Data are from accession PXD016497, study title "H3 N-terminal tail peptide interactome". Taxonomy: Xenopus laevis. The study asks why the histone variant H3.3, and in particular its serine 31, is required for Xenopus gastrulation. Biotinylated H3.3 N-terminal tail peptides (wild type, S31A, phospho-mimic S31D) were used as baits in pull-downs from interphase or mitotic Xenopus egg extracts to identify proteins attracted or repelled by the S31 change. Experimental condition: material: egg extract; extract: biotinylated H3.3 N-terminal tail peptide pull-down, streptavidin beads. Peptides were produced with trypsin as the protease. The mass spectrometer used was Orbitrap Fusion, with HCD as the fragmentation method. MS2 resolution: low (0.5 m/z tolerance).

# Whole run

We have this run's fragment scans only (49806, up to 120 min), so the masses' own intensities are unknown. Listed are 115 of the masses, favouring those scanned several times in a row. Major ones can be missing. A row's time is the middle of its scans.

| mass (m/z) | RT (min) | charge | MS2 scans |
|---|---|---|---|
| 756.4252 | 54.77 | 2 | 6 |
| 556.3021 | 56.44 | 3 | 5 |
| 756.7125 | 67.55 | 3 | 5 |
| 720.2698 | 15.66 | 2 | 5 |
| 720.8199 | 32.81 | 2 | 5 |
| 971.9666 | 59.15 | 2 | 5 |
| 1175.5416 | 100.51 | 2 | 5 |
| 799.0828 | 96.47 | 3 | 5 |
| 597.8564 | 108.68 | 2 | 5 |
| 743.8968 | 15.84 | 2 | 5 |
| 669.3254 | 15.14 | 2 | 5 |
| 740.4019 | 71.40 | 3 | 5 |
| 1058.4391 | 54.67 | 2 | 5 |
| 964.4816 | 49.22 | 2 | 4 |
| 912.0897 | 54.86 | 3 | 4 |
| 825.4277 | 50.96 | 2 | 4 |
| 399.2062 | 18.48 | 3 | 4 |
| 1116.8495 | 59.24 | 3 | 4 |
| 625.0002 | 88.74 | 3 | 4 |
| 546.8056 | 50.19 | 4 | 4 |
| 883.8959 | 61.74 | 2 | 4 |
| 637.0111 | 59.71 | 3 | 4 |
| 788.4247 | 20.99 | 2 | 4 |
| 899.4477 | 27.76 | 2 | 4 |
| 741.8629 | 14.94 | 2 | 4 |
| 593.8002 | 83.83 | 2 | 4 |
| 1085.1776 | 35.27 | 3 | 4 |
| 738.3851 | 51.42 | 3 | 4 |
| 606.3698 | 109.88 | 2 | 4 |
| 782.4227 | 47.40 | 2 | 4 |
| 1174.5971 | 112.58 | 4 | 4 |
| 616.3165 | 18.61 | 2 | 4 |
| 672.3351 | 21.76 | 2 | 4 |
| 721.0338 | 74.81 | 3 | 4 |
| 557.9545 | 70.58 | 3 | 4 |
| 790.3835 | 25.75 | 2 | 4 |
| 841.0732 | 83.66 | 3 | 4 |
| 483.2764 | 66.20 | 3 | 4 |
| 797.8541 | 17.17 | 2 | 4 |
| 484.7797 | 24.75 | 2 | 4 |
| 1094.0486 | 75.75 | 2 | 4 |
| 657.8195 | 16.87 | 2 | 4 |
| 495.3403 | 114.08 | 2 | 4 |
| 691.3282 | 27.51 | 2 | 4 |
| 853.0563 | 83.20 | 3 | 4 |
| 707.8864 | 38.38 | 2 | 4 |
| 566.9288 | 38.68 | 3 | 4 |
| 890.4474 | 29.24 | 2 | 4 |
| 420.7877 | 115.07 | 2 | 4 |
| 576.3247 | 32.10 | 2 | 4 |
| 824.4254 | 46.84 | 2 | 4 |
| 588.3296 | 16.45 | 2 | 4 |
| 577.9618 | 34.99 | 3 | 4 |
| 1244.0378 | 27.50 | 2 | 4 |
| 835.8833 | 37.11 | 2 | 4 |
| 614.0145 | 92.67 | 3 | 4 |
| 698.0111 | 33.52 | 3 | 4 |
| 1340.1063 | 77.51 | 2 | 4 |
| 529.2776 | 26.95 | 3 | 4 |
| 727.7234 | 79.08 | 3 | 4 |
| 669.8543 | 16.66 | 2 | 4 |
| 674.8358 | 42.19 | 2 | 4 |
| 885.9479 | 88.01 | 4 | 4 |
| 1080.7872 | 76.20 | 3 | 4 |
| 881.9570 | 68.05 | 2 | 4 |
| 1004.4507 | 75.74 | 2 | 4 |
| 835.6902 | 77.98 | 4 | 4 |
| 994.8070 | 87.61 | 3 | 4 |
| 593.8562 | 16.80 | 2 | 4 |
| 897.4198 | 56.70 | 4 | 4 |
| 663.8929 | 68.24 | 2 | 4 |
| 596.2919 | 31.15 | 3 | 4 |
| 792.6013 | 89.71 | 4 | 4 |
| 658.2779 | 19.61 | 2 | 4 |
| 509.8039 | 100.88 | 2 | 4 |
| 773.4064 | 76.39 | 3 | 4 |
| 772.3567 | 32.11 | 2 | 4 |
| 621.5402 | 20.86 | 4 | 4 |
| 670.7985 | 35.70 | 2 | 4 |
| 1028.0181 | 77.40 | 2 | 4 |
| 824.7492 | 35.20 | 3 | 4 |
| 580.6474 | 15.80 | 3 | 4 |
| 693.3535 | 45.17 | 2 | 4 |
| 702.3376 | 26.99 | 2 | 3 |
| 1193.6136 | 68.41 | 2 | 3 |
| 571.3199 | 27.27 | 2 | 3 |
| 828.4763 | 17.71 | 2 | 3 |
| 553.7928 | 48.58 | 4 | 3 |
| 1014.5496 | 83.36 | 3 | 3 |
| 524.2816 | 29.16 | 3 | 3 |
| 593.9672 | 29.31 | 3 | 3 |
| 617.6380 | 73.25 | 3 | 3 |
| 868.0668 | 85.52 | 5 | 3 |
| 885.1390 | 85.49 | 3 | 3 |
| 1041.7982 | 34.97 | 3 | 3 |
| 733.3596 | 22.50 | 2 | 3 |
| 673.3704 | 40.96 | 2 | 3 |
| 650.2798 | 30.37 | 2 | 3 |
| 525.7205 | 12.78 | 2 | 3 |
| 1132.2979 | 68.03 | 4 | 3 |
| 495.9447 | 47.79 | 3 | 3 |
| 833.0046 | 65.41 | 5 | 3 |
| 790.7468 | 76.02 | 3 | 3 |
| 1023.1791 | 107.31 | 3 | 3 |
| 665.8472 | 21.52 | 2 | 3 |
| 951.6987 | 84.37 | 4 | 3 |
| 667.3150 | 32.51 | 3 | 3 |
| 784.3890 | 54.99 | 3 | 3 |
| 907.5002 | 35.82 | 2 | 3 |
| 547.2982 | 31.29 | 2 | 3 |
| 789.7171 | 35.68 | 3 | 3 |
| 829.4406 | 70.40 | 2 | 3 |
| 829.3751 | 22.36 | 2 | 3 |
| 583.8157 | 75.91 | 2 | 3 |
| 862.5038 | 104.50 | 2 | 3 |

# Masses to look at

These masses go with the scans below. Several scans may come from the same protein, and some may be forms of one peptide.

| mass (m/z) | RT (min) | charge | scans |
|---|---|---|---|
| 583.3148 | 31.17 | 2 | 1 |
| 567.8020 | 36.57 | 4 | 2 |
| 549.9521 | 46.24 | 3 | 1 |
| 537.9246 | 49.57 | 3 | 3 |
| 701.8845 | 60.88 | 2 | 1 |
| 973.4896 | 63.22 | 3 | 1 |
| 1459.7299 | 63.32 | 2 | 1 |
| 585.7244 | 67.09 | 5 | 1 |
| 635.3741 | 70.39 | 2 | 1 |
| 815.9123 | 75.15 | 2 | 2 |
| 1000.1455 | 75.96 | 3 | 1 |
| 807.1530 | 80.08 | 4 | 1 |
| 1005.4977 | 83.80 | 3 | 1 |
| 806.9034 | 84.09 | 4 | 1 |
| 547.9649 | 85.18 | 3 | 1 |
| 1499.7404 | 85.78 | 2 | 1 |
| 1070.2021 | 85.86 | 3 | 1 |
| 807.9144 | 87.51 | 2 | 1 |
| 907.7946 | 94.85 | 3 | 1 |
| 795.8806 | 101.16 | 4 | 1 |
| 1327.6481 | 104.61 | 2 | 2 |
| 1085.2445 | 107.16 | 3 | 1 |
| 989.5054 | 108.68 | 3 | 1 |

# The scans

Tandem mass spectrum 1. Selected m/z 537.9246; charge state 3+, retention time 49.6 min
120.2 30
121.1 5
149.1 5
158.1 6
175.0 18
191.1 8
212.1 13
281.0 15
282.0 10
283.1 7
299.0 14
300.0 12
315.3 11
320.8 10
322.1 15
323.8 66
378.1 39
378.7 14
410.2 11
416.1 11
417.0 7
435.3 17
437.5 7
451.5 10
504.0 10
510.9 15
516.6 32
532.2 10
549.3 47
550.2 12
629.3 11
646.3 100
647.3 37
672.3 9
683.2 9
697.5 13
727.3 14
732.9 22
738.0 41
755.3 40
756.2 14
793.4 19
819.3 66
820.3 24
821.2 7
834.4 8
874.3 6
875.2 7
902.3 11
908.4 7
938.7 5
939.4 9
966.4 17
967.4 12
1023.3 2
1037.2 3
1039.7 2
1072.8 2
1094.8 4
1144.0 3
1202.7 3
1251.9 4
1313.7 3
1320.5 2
What it could be:
#1 M[Oxidation]AERAEDFPNLFR (confidence 0.99)
Peak assignments: imm(F) 120.2 | y1-NH3 158.1 | y1 175.0 | a2 191.1 | y2 322.1 | y5^2 323.8 | b7^2 410.2 | y3 435.3 | b4 504.0 | y4 549.3 | y4+i 550.2 | y5-NH3 629.3 | y5 646.3 | y5+i 647.3 | y11^2 697.5 | y12^2 732.9 | y6 793.4 | b7 819.3 | b7+i 820.3 | y7 908.4 | b8 966.4 | b8+i 967.4

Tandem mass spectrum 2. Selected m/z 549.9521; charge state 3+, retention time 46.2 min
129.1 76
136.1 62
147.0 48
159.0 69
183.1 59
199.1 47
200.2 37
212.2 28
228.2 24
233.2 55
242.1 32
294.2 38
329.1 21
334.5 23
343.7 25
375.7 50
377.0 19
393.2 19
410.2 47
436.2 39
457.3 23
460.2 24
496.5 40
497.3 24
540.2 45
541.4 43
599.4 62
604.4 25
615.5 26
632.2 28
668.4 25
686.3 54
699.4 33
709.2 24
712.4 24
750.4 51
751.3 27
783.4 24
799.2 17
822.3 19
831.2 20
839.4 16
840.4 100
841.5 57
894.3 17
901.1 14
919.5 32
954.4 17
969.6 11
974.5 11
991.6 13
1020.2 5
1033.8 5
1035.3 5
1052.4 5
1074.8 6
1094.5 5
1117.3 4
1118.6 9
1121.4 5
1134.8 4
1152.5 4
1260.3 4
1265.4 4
What it could be:
#1 QVQTEAPGSPIFVM[Oxidation]K (confidence 0.98)
Peak assignments: y1-H2O 129.1 | y1 147.0 | b2 228.2 | y2 294.2 | b6^2 329.1 | y6^2 375.7 | y3 393.2 | b4 457.3 | y9^2 496.5 | y4 540.2 | y6 750.4 | y6+i 751.3 | y8 894.3 | y9-NH3 974.5 | y9 991.6

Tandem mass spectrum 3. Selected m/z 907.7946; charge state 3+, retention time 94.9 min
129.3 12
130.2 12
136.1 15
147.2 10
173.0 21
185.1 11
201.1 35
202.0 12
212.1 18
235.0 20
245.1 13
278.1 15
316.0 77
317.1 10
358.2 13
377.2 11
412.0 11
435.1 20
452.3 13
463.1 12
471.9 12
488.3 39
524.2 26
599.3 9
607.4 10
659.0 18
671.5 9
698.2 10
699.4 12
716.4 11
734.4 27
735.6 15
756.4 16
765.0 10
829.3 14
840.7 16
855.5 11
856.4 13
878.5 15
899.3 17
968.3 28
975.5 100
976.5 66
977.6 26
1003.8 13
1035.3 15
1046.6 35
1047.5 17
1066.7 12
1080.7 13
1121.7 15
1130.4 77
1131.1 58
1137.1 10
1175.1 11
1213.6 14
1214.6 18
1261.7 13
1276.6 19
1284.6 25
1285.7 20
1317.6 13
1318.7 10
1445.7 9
What it could be:
#1 AEDFPNLFRQVQTEAPGSPIFVMK (confidence 0.99)
Peak assignments: y1 147.2 | a2 173.0 | b2 201.1 | y2 278.1 | b3 316.0 | y3 377.2 | a4 435.1 | b4 463.1 | y9^2 488.3 | y4 524.2 | y6-H2O 716.4 | y6 734.4 | y6+i 735.6 | b13-H2O^2 765.0 | y8 878.5 | y17^2 968.3 | y9 975.5 | y9+i 976.5 | y10 1046.6 | y10+i 1047.5 | y20^2 1130.4 | b22-H2O^2 1213.6 | y12 1276.6 | b11 1317.6 | b11+i 1318.7 | b12 1445.7

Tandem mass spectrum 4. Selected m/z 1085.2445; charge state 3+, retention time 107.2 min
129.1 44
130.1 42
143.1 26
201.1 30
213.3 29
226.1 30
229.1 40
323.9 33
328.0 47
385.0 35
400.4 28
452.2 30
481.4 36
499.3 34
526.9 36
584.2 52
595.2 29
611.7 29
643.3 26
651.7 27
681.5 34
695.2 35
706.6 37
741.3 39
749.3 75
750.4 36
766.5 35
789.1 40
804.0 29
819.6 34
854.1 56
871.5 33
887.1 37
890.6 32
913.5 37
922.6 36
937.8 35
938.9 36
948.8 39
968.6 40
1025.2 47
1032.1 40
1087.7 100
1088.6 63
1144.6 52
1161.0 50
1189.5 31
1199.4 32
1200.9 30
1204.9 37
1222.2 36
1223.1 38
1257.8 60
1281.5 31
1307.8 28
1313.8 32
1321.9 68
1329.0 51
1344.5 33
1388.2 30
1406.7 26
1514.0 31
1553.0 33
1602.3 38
What it could be:
#1 MPVGNIEINSENLAELQNSLPKIPSLASFK (confidence 0.90)
Peak assignments: y1-H2O 129.1 | a2 201.1 | b2 229.1 | b3 328.0 | b4 385.0 | y4 452.2 | b5 499.3 | b6-NH3 595.2 | b7 741.3 | y7 749.3 | y7+i 750.4 | b9 968.6 | y10 1087.7 | y10+i 1088.6 | y22^2 or y11 1200.9 | y24^2 1321.9

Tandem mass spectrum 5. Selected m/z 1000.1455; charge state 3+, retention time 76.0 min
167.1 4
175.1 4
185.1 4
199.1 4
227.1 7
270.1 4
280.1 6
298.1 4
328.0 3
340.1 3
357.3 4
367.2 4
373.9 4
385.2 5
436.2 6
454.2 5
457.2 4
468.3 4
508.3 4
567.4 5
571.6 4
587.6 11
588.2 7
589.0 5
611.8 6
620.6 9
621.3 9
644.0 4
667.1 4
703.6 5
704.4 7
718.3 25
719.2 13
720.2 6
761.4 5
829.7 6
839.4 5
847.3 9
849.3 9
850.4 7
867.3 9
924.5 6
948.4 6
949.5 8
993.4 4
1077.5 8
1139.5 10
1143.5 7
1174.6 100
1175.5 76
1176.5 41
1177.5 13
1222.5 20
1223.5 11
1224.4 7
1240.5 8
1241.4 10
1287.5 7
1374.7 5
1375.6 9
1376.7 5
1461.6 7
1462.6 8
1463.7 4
What it could be:
#1 RNS[Phospho]QTSLGSQTPSLSSLPETEPLTTMR (confidence 0.65)
#2 RNSQT[Phospho]SLGSQTPSLSSLPETEPLTTMR (confidence 0.30)
Peak assignments (best match): y1 175.1 | b3-H3PO4 340.1 | b7-H3PO4^2 385.2 | b9-H3PO4^2 457.2 | b4-H3PO4 468.3 | y4 508.3 | b11-H3PO4^2 571.6 | y10^2 587.6 | b12-H3PO4^2 or b11^2 620.6 | y5 621.3 | b5 667.1 | y6 718.3 | y6+i 719.2 | y7 847.3 | b7-H2O 849.3 | b7 867.3 | b8 924.5 | y8 948.4 | b9-H2O 993.4 | y9 1077.5 | b10 1139.5 | y10 1174.6 | y10+i 1175.5 | b11-H2O 1222.5 | b11 1240.5 | y12 1374.7 | y13 1461.6 | y13+i 1462.6

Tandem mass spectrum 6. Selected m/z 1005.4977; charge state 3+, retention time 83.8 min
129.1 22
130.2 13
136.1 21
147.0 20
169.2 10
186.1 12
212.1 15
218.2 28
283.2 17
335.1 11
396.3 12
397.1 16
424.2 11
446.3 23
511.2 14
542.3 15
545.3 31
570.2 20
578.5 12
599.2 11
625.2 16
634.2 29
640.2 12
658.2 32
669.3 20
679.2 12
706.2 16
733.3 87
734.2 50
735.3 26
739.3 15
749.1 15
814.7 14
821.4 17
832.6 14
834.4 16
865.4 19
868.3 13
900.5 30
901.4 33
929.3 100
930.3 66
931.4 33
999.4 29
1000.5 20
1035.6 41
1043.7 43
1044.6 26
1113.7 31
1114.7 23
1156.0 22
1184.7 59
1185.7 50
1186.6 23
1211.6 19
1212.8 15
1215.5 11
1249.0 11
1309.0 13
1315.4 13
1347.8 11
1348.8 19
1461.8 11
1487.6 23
What it could be:
#1 M[Oxidation]ADHYVPVPGGANNNNYANVELIVDIAK (confidence 0.98)
Peak assignments: y1-H2O 129.1 | imm(Y) 136.1 | y1 147.0 | y2 218.2 | y4 446.3 | b10^2 542.3 | y5 545.3 | b5 634.2 | y6 658.2 | b6 733.3 | b6+i 734.2 | b16^2 834.4 | y8 900.5 | a8 901.4 | b8 929.3 | b8+i 930.3 | y20^2 1043.7 | y10 1113.7 | y10+i 1114.7 | y11 1184.7 | y11+i 1185.7 | b12 1211.6 | b12+i 1212.8 | y12 1347.8 | y13 1461.8

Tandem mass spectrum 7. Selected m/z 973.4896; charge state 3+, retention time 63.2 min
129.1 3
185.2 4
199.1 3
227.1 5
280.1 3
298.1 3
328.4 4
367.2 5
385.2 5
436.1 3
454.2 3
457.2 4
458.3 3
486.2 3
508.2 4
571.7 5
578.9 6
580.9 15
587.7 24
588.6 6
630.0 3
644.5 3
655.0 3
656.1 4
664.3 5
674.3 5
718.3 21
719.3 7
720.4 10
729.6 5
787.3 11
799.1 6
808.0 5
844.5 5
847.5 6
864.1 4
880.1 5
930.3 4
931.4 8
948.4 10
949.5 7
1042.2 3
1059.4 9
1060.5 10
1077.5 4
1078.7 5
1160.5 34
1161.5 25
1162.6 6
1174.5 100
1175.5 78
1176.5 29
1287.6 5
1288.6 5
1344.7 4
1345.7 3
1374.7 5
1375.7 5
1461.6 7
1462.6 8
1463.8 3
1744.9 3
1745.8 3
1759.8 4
What it could be:
#1 RNSQTSLGSQTPSLSSLPETEPLTTMR (confidence 0.99)
Peak assignments: a1 129.1 | b4 486.2 | y4 508.2 | b11^2 580.9 | y10^2 587.7 | y11^2 644.5 | b6 674.3 | y6 718.3 | y6+i 719.3 | b14-H2O^2 720.4 | b14^2 729.6 | b7 787.3 | b8 844.5 | y7 847.5 | b17-H2O^2 864.1 | y16^2 880.1 | b9 931.4 | y8 948.4 | y8+i 949.5 | b10 1059.4 | y9-NH3 1060.5 | y9 1077.5 | b11 1160.5 | b11+i 1161.5 | y10 1174.5 | y10+i 1175.5 | y11 1287.6 | b13 1344.7 | b13+i 1345.7 | y12 1374.7 | y12+i 1375.7 | y13 1461.6 | b17 1744.9 | b17+i 1745.8

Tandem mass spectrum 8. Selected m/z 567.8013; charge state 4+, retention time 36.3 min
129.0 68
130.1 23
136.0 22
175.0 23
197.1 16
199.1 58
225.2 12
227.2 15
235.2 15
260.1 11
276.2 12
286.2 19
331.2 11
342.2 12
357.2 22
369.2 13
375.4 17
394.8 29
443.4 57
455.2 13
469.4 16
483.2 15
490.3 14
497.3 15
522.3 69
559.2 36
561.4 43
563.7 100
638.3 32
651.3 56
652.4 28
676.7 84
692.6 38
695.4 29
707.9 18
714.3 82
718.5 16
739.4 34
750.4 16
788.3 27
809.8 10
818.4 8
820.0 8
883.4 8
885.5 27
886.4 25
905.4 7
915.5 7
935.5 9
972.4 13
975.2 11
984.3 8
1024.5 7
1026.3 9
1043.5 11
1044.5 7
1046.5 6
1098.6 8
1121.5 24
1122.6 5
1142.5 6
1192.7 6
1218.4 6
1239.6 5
What it could be:
#1 KLDLHRDFTVASPHEFVTR (confidence 0.99)
Peak assignments: y1 175.0 | b2-NH3 225.2 | y2 276.2 | b3 or y3-H2O 357.2 | y6^2 394.8 | y7^2 443.4 | y4 522.3 | b9^2 563.7 | y16^3 638.3 | y5 651.3 | y5+i 652.4 | y17^3 676.7 | b12^2 692.6 | y18^3 714.3 | y6 788.3 | b14^2 809.8 | y7 885.5 | y8 972.4 | y9 1043.5 | y9+i 1044.5 | y10 1142.5

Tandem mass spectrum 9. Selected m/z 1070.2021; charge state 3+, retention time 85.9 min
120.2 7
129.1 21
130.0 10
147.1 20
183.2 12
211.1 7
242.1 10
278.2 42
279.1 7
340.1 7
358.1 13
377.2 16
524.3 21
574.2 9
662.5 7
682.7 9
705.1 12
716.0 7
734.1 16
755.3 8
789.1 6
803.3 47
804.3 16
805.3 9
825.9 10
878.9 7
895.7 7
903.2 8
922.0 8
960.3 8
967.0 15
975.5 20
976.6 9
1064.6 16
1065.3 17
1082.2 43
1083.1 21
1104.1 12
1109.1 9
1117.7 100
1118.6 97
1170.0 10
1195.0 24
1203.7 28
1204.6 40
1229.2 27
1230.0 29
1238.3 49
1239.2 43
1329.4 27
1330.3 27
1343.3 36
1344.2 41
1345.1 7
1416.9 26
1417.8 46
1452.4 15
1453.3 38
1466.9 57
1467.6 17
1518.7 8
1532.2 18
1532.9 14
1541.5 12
Against scan 3, this peptide measures about 487.22 Da heavier. Recurring here: that scan's y1, y2, y3, y4 and y9. Shifted by that mass: that scan's b3 to 803.3 (b7 here).
What it could be:
#1 MAERAEDFPNLFRQVQTEAPGSPIFVMK (confidence 0.90)
Peak assignments: imm(F) 120.2 | y1-H2O 129.1 | y1 147.1 | y2 278.2 | y3 377.2 | y4 524.3 | b7 803.3 | b7+i 804.3 | b22^3 825.9 | b24^3 895.7 | b15^2 903.2 | b16^2 967.0 | y9 975.5 | y9+i 976.6 | b18^2 1082.2 | b19^2 1117.7 | y21^2 1203.7 | b22-H2O^2 1229.2 | b22^2 1238.3 | b24^2 1343.3 | b25^2 1416.9 | b27^2 1532.2

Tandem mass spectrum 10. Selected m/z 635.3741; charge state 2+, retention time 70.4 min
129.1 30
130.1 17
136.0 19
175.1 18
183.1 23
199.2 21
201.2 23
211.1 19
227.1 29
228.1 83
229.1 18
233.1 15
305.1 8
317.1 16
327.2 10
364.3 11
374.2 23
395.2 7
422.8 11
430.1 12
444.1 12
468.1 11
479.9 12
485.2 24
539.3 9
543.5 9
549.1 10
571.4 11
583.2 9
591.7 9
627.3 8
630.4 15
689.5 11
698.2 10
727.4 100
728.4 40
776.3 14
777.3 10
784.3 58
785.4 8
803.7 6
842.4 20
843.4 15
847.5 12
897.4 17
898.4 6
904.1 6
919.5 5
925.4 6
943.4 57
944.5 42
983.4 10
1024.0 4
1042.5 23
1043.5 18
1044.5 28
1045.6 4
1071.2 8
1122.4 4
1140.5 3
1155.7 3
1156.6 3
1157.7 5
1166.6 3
What it could be:
#1 LNVTDPSLLGLK (confidence 0.99)
Peak assignments: y1-H2O 129.1 | b2-NH3 211.1 | b2 228.1 | y3 317.1 | b3 327.2 | y7^2 364.3 | y4 430.1 | y6 630.4 | y7 727.4 | y7+i 728.4 | y8 842.4 | y9 943.4 | y9+i 944.5 | y10 1042.5 | y10+i 1043.5 | y11 1156.6

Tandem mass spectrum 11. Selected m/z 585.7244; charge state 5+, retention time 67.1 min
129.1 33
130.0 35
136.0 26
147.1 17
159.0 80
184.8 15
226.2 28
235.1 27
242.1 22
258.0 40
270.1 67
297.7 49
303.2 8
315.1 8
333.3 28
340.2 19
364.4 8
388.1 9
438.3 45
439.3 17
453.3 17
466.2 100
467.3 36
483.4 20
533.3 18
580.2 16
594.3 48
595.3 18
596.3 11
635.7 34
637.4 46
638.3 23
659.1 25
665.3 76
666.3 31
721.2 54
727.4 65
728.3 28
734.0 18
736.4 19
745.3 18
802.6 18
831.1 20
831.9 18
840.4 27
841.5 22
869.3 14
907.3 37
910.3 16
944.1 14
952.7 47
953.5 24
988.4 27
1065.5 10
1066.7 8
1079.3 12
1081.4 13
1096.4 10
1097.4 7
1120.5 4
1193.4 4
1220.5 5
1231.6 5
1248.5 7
What it could be:
#1 RIPVQAVWAGWGHASENPKLPELLQK (confidence 0.99)
Peak assignments: a1 or y1-H2O 129.1 | y1-NH3 130.0 | b2^2 136.0 | y1 147.1 | imm(W) 159.0 | a2 242.1 | b2 270.1 | b5^2 297.7 | b6^2 333.3 | y6^2 364.4 | y3 388.1 | a4 438.3 | b4 466.2 | b4+i 467.3 | y4-H2O 483.4 | y9^2 533.3 | b5 594.3 | b5+i 595.3 | y17^3 635.7 | a6 637.4 | y18^3 659.1 | b6 665.3 | b6+i 666.3 | y6 727.4 | y6+i 728.3 | y13^2 734.0 | a7 736.4 | y14^2 802.6 | y15^2 831.1 | y7 840.4 | y17^2 952.7 | y18^2 988.4 | y9 1065.5 | y19^2 1081.4

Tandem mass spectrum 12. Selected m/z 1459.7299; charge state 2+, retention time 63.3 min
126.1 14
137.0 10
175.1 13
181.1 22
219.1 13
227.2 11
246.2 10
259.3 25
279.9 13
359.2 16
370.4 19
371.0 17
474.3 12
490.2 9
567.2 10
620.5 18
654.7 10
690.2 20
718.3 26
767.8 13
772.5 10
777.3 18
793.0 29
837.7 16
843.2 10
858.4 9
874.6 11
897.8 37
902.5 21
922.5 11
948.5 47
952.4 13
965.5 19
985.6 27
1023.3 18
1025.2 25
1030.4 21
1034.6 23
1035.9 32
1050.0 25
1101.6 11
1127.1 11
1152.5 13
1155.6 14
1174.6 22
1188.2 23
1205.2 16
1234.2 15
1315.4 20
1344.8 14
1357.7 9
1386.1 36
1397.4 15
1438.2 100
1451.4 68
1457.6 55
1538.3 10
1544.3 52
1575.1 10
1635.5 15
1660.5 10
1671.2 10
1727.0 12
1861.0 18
The same neutral mass as scan 7, in a different charge state and at about the same time. Recurring here: scan 7's b13, y6, y8 and y10.
What it could be:
#1 RNSQTSLGSQTPSLSSLPETEPLTTMR (confidence 0.90)
Peak assignments: y1 175.1 | y4-H2O 490.2 | y6 718.3 | y8 948.5 | y10 1174.6 | b13 1344.8 | y12-NH3 1357.7 | b14 1457.6

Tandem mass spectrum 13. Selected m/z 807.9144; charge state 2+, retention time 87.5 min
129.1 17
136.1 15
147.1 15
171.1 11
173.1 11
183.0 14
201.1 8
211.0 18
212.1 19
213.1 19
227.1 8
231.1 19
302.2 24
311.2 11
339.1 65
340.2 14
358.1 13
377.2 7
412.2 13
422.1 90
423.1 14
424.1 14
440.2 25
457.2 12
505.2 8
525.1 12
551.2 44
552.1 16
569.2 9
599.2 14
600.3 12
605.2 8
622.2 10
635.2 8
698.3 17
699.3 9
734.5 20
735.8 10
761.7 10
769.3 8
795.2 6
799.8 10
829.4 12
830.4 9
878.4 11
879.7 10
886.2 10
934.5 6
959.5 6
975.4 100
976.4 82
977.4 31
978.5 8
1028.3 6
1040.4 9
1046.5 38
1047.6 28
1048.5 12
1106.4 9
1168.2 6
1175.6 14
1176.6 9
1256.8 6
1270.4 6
Against scan 3, the neutral mass is about 1106.55 Da lighter. Recurring here: that scan's y1, y3, y6, y8, y9 and y10. Moved by the same mass: scan 3's b11 to 211.0 (b2 here), b12 to 339.1 (b3 here).
What it could be:
#1 [Gln->pyro-Glu]-QVQTEAPGSPIFVMK (confidence 0.99)
Peak assignments: y1-H2O 129.1 | y1 147.1 | a2 183.0 | b2 211.0 | a3 311.2 | b3 339.1 | y3 377.2 | a4 412.2 | b4-H2O 422.1 | b4 440.2 | b5-H2O 551.2 | b5 569.2 | b6-H2O 622.2 | y6 734.5 | y8 878.4 | y9 975.4 | y10 1046.5 | y10+i 1047.6 | y11 1175.6 | y11+i 1176.6

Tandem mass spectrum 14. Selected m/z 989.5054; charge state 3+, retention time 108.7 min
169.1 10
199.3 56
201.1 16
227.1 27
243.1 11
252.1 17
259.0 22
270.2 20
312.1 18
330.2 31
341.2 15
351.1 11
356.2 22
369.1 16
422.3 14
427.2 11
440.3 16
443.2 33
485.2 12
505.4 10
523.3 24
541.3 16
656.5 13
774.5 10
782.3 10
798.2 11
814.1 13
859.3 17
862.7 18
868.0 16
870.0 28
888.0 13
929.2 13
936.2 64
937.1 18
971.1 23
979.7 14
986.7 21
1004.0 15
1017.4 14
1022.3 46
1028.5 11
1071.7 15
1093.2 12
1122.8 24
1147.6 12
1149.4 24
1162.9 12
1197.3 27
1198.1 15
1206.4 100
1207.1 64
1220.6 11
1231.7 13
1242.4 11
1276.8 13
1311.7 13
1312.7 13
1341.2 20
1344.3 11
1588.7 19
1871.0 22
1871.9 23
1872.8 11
What it could be:
#1 IIEEAPATVATPSVFEYMEQCAVRLAK (confidence 0.90)
Peak assignments: a2 199.3 | y2-NH3 201.1 | b2 227.1 | b3 356.2 | b4 485.2 | y11^2 656.5 | y16^2 936.2 | y17^2 986.7 | y9 1017.4 | y18^2 1022.3 | y19^2 1071.7 | y22-H2O^2 1197.3 | y22^2 1206.4 | b23-H2O^2 1231.7 | y11 1311.7 | y11+i 1312.7 | y16 1871.0 | y16+i 1871.9

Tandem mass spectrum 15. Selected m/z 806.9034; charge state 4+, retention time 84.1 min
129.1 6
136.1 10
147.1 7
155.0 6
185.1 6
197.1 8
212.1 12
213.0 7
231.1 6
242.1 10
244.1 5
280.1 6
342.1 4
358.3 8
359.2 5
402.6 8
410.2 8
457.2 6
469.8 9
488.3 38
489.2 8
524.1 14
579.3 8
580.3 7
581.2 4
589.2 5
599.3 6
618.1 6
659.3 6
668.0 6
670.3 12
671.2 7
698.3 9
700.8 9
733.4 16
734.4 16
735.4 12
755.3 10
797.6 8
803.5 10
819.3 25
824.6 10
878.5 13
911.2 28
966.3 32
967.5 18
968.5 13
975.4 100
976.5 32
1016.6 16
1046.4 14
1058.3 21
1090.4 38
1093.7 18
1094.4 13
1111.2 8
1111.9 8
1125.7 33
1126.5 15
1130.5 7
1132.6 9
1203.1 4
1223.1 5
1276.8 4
Relative to scan 9, the neutral mass is about 16.00 Da heavier. Recurring here: that scan's y1, y4 and y9. Shifted by that mass, divided by the ion's charge: scan 9's b7 to 819.3, b15^2 to 911.2, b18^2 to 1090.4, b19^2 to 1125.7.
What it could be:
#1 M[Oxidation]AERAEDFPNLFRQVQTEAPGSPIFVMK (confidence 0.90)
Peak assignments: y1-H2O 129.1 | y1 147.1 | b7^2 410.2 | y9^2 488.3 | y4 524.1 | b10^2 589.2 | b13^2 797.6 | y7-H2O 803.5 | b7 819.3 | y8 878.5 | b15^2 911.2 | b8 966.3 | b8+i 967.5 | y9 975.4 | y9+i 976.5 | b17-H2O^2 1016.6 | y10 1046.4 | b18^2 1090.4 | b19^2 1125.7 | y12 1276.8

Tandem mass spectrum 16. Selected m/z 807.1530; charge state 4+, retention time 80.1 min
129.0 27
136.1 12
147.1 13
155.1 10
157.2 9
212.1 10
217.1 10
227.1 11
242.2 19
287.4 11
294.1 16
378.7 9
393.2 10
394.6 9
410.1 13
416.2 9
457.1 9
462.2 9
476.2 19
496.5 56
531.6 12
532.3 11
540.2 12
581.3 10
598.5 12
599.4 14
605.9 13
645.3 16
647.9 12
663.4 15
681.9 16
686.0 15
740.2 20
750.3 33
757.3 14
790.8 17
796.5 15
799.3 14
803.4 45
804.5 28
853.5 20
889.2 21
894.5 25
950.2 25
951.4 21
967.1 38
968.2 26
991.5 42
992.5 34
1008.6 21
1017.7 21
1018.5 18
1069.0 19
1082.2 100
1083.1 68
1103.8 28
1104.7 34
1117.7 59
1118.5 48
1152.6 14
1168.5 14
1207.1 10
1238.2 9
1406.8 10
What it could be:
#1 MAERAEDFPNLFRQVQTEAPGSPIFVM[Oxidation]K via the M+1 peak (confidence 0.99)
Peak assignments: y1-H2O 129.0 | y1 147.1 | y2 294.1 | y3 393.2 | y9^2 496.5 | y4 540.2 | b10^2 581.3 | y6 750.3 | b7 803.4 | b7+i 804.5 | b14^2 853.5 | y8 894.5 | b8 950.2 | b16^2 967.1 | y9 991.5 | y9+i 992.5 | b17-H2O^2 or y26^3 1008.6 | b17^2 1017.7 | b18^2 1082.2 | b19^2 1117.7 | b22^2 1238.2

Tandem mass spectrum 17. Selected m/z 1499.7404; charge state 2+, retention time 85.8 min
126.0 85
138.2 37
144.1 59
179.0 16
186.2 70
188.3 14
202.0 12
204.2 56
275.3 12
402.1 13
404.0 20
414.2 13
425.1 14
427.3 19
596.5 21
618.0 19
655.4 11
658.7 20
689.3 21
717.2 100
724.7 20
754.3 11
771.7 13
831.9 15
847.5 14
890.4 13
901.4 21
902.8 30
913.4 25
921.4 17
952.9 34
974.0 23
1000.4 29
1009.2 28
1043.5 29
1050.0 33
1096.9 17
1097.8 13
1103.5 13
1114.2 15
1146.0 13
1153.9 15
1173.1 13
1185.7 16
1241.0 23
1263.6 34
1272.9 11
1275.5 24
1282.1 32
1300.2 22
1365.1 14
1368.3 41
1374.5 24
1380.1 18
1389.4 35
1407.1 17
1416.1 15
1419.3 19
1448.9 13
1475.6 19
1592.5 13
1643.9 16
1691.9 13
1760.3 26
Against scan 6, this peptide measures about 16.01 Da lighter. The peaks in common include that scan's y20^2. Shifted by that mass: scan 6's b5 to 618.0, b6 to 717.2, b8 to 913.4.
What it could be:
#1 MADHYVPVPGGANNNNYANVELIVDIAK (confidence 0.90)
Peak assignments: a4 427.3 | b5 618.0 | a6 689.3 | b6 717.2 | y7 771.7 | y16^2 902.8 | b8 913.4 | b19^2 1000.4 | y20^2 1043.5 | b20^2 1050.0 | y24-H2O^2 1263.6 | y24^2 1272.9

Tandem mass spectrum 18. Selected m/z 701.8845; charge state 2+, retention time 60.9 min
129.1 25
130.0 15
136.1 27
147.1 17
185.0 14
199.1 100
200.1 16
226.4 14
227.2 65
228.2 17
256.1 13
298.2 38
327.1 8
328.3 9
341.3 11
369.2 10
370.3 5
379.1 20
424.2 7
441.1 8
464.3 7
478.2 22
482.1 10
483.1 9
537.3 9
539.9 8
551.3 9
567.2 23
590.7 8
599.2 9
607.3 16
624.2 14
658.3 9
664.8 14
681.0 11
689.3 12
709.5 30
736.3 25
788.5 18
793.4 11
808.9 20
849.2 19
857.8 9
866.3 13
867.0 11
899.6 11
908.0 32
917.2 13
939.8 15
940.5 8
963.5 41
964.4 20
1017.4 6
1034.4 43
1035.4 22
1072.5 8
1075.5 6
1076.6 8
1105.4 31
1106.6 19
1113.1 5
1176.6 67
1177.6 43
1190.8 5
What it could be:
#1 LLAAANLEEVTMK (confidence 0.99)
Peak assignments: y1-H2O 129.1 | y1 147.1 | a2 199.1 | b2 227.2 | b3 298.2 | a4 341.3 | b4 369.2 | y3 379.1 | y4 478.2 | y8^2 482.1 | b6-NH3 537.3 | y5 607.3 | y6 736.3 | y8 963.5 | y8+i 964.4 | y9-NH3 1017.4 | y9 1034.4 | y9+i 1035.4 | y10 1105.4 | y10+i 1106.6 | y11 1176.6 | y11+i 1177.6

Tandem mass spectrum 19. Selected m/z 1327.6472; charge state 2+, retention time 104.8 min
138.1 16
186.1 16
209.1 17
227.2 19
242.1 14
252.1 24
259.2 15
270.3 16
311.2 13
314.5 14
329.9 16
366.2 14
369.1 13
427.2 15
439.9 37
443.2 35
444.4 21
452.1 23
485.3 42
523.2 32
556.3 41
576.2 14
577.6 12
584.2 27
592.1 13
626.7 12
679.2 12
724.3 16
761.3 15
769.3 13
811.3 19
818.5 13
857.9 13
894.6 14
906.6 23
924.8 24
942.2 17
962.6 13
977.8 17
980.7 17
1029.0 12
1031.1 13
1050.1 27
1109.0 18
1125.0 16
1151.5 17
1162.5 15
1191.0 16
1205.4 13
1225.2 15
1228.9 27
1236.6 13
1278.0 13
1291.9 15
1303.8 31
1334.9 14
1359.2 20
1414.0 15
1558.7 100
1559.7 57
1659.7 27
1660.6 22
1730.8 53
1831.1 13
Relative to scan 14, this peptide measures about 312.21 Da lighter. Recurring here: scan 14's b2 and b4. Shifted by that mass, divided by the ion's charge: that scan's y16 to 1558.7 (y13 here), y22^2 to 1050.1 (y19^2 here).
What it could be:
#1 IIEEAPATVATPSVFEYMEQCAVR (confidence 0.90)
Peak assignments: b2-H2O 209.1 | b2 227.2 | b4 485.3 | b5 556.3 | b7 724.3 | b9-H2O or y16-H2O^2 906.6 | y19^2 1050.1 | y13 1558.7 | y13+i 1559.7 | y14 1659.7 | y14+i 1660.6 | y15 1730.8

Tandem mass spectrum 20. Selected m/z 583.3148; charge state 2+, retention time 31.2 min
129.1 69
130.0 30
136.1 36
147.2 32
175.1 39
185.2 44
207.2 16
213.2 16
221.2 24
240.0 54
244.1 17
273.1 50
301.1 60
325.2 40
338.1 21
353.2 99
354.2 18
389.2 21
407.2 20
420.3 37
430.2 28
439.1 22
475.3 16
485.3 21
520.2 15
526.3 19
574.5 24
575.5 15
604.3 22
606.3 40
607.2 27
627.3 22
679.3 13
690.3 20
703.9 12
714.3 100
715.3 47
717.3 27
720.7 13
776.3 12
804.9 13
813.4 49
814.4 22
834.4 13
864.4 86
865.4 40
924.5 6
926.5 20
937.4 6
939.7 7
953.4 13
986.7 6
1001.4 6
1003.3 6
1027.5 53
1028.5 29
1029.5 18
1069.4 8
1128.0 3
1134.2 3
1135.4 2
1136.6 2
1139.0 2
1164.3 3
What it could be:
#1 [Gln->pyro-Glu]-QQLVSTHLEK (confidence 0.99)
Peak assignments: y1-H2O 129.1 | y1 147.2 | b2 240.0 | a3 325.2 | b3 353.2 | b3+i 354.2 | y3 389.2 | y7^2 407.2 | y4 526.3 | prec-H2O^2 574.5 | y5 627.3 | y6 714.3 | y6+i 715.3 | y7 813.4 | y7+i 814.4 | y8 926.5 | b9-H2O 1001.4

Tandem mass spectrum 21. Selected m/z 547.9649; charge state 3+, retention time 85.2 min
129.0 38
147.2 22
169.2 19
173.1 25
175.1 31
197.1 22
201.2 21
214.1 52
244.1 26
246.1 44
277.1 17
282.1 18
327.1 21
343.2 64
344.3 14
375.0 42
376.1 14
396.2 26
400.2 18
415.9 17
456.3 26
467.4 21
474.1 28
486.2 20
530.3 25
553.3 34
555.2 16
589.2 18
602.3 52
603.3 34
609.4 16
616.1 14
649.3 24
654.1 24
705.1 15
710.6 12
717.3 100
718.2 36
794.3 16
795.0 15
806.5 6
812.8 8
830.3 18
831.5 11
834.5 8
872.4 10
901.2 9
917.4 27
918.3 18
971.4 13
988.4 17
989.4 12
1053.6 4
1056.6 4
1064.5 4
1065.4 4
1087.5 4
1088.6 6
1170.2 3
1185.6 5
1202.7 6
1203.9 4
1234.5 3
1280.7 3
What it could be:
#1 VNLLDVASLDQVEAR (confidence 0.99)
Peak assignments: y1 175.1 | b2-NH3 197.1 | b2 214.1 | y2 246.1 | b3 327.1 | y3 375.0 | y3+i 376.1 | y7^2 415.9 | y4-H2O 456.3 | y4 474.1 | y9-NH3^2 or y9-H2O^2 486.2 | b5 555.2 | y5 602.3 | y12-H2O^2 649.3 | y6 717.3 | y6+i 718.2 | y7 830.3 | y7+i 831.5 | y8 917.4 | y8+i 918.3 | y9-NH3 971.4 | y9 988.4 | y9+i 989.4 | y10 1087.5 | y11-NH3 1185.6 | y11 1202.7 | y11+i 1203.9

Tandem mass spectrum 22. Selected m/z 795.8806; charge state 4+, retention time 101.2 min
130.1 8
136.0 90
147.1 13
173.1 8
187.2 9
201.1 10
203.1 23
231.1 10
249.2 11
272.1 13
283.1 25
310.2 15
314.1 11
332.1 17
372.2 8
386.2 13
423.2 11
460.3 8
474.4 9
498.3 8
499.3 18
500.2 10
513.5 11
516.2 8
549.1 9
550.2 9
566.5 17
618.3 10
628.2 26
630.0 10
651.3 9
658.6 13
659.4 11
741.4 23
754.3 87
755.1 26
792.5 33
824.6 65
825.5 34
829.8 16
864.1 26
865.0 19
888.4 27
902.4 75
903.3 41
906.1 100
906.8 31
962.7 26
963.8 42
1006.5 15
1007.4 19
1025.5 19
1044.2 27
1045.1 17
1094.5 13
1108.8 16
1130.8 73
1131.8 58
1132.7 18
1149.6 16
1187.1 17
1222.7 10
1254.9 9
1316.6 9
What it could be:
#1 MVGYVSAGTVEYLYSEDGSFHFLELNPR (confidence 0.99)
Peak assignments: imm(Y) 136.0 | a2 203.1 | b2 231.1 | y2 272.1 | y3 386.2 | a4 423.2 | y4 499.3 | y8^2 513.5 | b5 550.2 | y5 628.2 | y6 741.4 | y14^2 824.6 | y7 888.4 | y15^2 906.1 | y16^2 962.7 | y8 1025.5 | y17^2 1044.2 | b11 1094.5 | y18^2 1108.8 | y11 1316.6

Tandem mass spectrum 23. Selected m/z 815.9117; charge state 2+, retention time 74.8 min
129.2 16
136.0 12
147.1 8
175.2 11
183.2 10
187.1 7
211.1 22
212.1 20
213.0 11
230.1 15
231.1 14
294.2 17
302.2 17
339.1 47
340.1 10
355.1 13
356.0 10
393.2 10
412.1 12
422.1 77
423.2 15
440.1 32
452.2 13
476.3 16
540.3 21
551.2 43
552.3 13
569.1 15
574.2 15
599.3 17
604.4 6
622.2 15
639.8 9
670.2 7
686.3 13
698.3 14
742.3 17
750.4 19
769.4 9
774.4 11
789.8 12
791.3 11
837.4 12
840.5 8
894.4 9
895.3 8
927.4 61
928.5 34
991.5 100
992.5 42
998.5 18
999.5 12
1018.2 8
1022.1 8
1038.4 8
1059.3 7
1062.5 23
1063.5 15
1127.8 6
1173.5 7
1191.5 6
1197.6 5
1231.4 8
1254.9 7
Against scan 13, this peptide measures about 15.99 Da heavier. The peaks in common include that scan's b2, b3, b4, b5 and y1. Moved by the same mass: that scan's y3 to 393.2, y6 to 750.4, y8 to 894.4, y9 to 991.5, y10 to 1062.5.
What it could be:
#1 [Gln->pyro-Glu]-QVQTEAPGSPIFVM[Oxidation]K (confidence 0.99)
Peak assignments: y1 147.1 | a2 183.2 | b2 211.1 | y2 294.2 | b3 339.1 | y3 393.2 | a4 412.1 | b4-H2O 422.1 | b4 440.1 | y4 540.3 | b5-H2O 551.2 | b5 569.1 | b6-H2O 622.2 | y6 750.4 | y7 837.4 | y8 894.4 | y9 991.5 | y9+i 992.5 | y10 1062.5 | y10+i 1063.5 | y11-H2O 1173.5 | y11 1191.5

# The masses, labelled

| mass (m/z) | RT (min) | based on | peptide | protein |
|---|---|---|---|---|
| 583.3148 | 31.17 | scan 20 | [Gln->pyro-Glu]-QQLVSTHLEK | dctn2-a (or a close relative) |
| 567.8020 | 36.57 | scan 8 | KLDLHRDFTVASPHEFVTR | acetyl-CoA carboxylase (A0A1L8HZX3) |
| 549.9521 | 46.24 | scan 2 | QVQTEAPGSPIFVM[Oxidation]K | acetyl-CoA carboxylase (A0A1L8HZX3) |
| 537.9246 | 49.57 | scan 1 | M[Oxidation]AERAEDFPNLFR | acetyl-CoA carboxylase (A0A1L8HZX3) |
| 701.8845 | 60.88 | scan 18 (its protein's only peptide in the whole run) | LLAAANLEEVTMK | dek.L (rests on one peptide) |
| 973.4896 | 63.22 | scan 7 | RNSQTSLGSQTPSLSSLPETEPLTTMR | acetyl-CoA carboxylase (A0A1L8HZX3) |
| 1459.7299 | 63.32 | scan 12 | RNSQTSLGSQTPSLSSLPETEPLTTMR | acetyl-CoA carboxylase (A0A1L8HZX3) |
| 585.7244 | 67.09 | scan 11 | RIPVQAVWAGWGHASENPKLPELLQK | acetyl-CoA carboxylase (A0A1L8HZX3) |
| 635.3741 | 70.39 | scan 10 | LNVTDPSLLGLK | ddx20.L |
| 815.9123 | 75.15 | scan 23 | [Gln->pyro-Glu]-QVQTEAPGSPIFVM[Oxidation]K | acetyl-CoA carboxylase (A0A1L8HZX3) |
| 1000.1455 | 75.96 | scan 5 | RNS[Phospho]QTSLGSQTPSLSSLPETEPLTTMR (site uncertain) | acetyl-CoA carboxylase (A0A1L8HZX3) |
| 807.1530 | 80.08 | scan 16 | MAERAEDFPNLFRQVQTEAPGSPIFVM[Oxidation]K via the M+1 peak | acetyl-CoA carboxylase (A0A1L8HZX3) |
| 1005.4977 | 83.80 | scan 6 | M[Oxidation]ADHYVPVPGGANNNNYANVELIVDIAK | acetyl-CoA carboxylase (A0A1L8HZX3) |
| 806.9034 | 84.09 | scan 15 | M[Oxidation]AERAEDFPNLFRQVQTEAPGSPIFVMK | acetyl-CoA carboxylase (A0A1L8HZX3) |
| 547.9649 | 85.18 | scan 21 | VNLLDVASLDQVEAR | dctn2-a (or a close relative) |
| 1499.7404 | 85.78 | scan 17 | MADHYVPVPGGANNNNYANVELIVDIAK | acetyl-CoA carboxylase (A0A1L8HZX3) |
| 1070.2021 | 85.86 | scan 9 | MAERAEDFPNLFRQVQTEAPGSPIFVMK | acetyl-CoA carboxylase (A0A1L8HZX3) |
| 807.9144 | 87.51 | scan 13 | [Gln->pyro-Glu]-QVQTEAPGSPIFVMK | acetyl-CoA carboxylase (A0A1L8HZX3) |
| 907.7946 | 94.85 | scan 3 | AEDFPNLFRQVQTEAPGSPIFVMK | acetyl-CoA carboxylase (A0A1L8HZX3) |
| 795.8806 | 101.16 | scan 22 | MVGYVSAGTVEYLYSEDGSFHFLELNPR | acetyl-CoA carboxylase (A0A1L8HZX3) |
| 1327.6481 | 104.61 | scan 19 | IIEEAPATVATPSVFEYMEQCAVR | acetyl-CoA carboxylase (A0A1L8HZX3) |
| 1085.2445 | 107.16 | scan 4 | MPVGNIEINSENLAELQNSLPKIPSLASFK | ddx20.L |
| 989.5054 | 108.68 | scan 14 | IIEEAPATVATPSVFEYMEQCAVRLAK | acetyl-CoA carboxylase (A0A1L8HZX3) |

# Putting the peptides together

- Scans 1, 2, 3, 5, 6, 7, 8, 9, 11, 12, 13, 14, 15, 16, 17, 19, 22 and 23: 11 peptides of acetyl-CoA carboxylase (LOC108715603, A0A1L8HZX3). These scans cover residues 152-178, 195-213, 273-326, 426-453 and 490-544 of its 2426 residues.
- Scans 4 and 10: 2 peptides of RNA helicase (ddx20.L, A0A1L8HF67). These scans cover residues 227-238 and 497-526 of its 775 residues.
- Scans 20 and 21: 2 peptides of Dynactin subunit 2-A (dctn2-a, Q66J30). These scans cover residues 147-156 and 270-284 of its 403 residues. Each could also come from a close relative.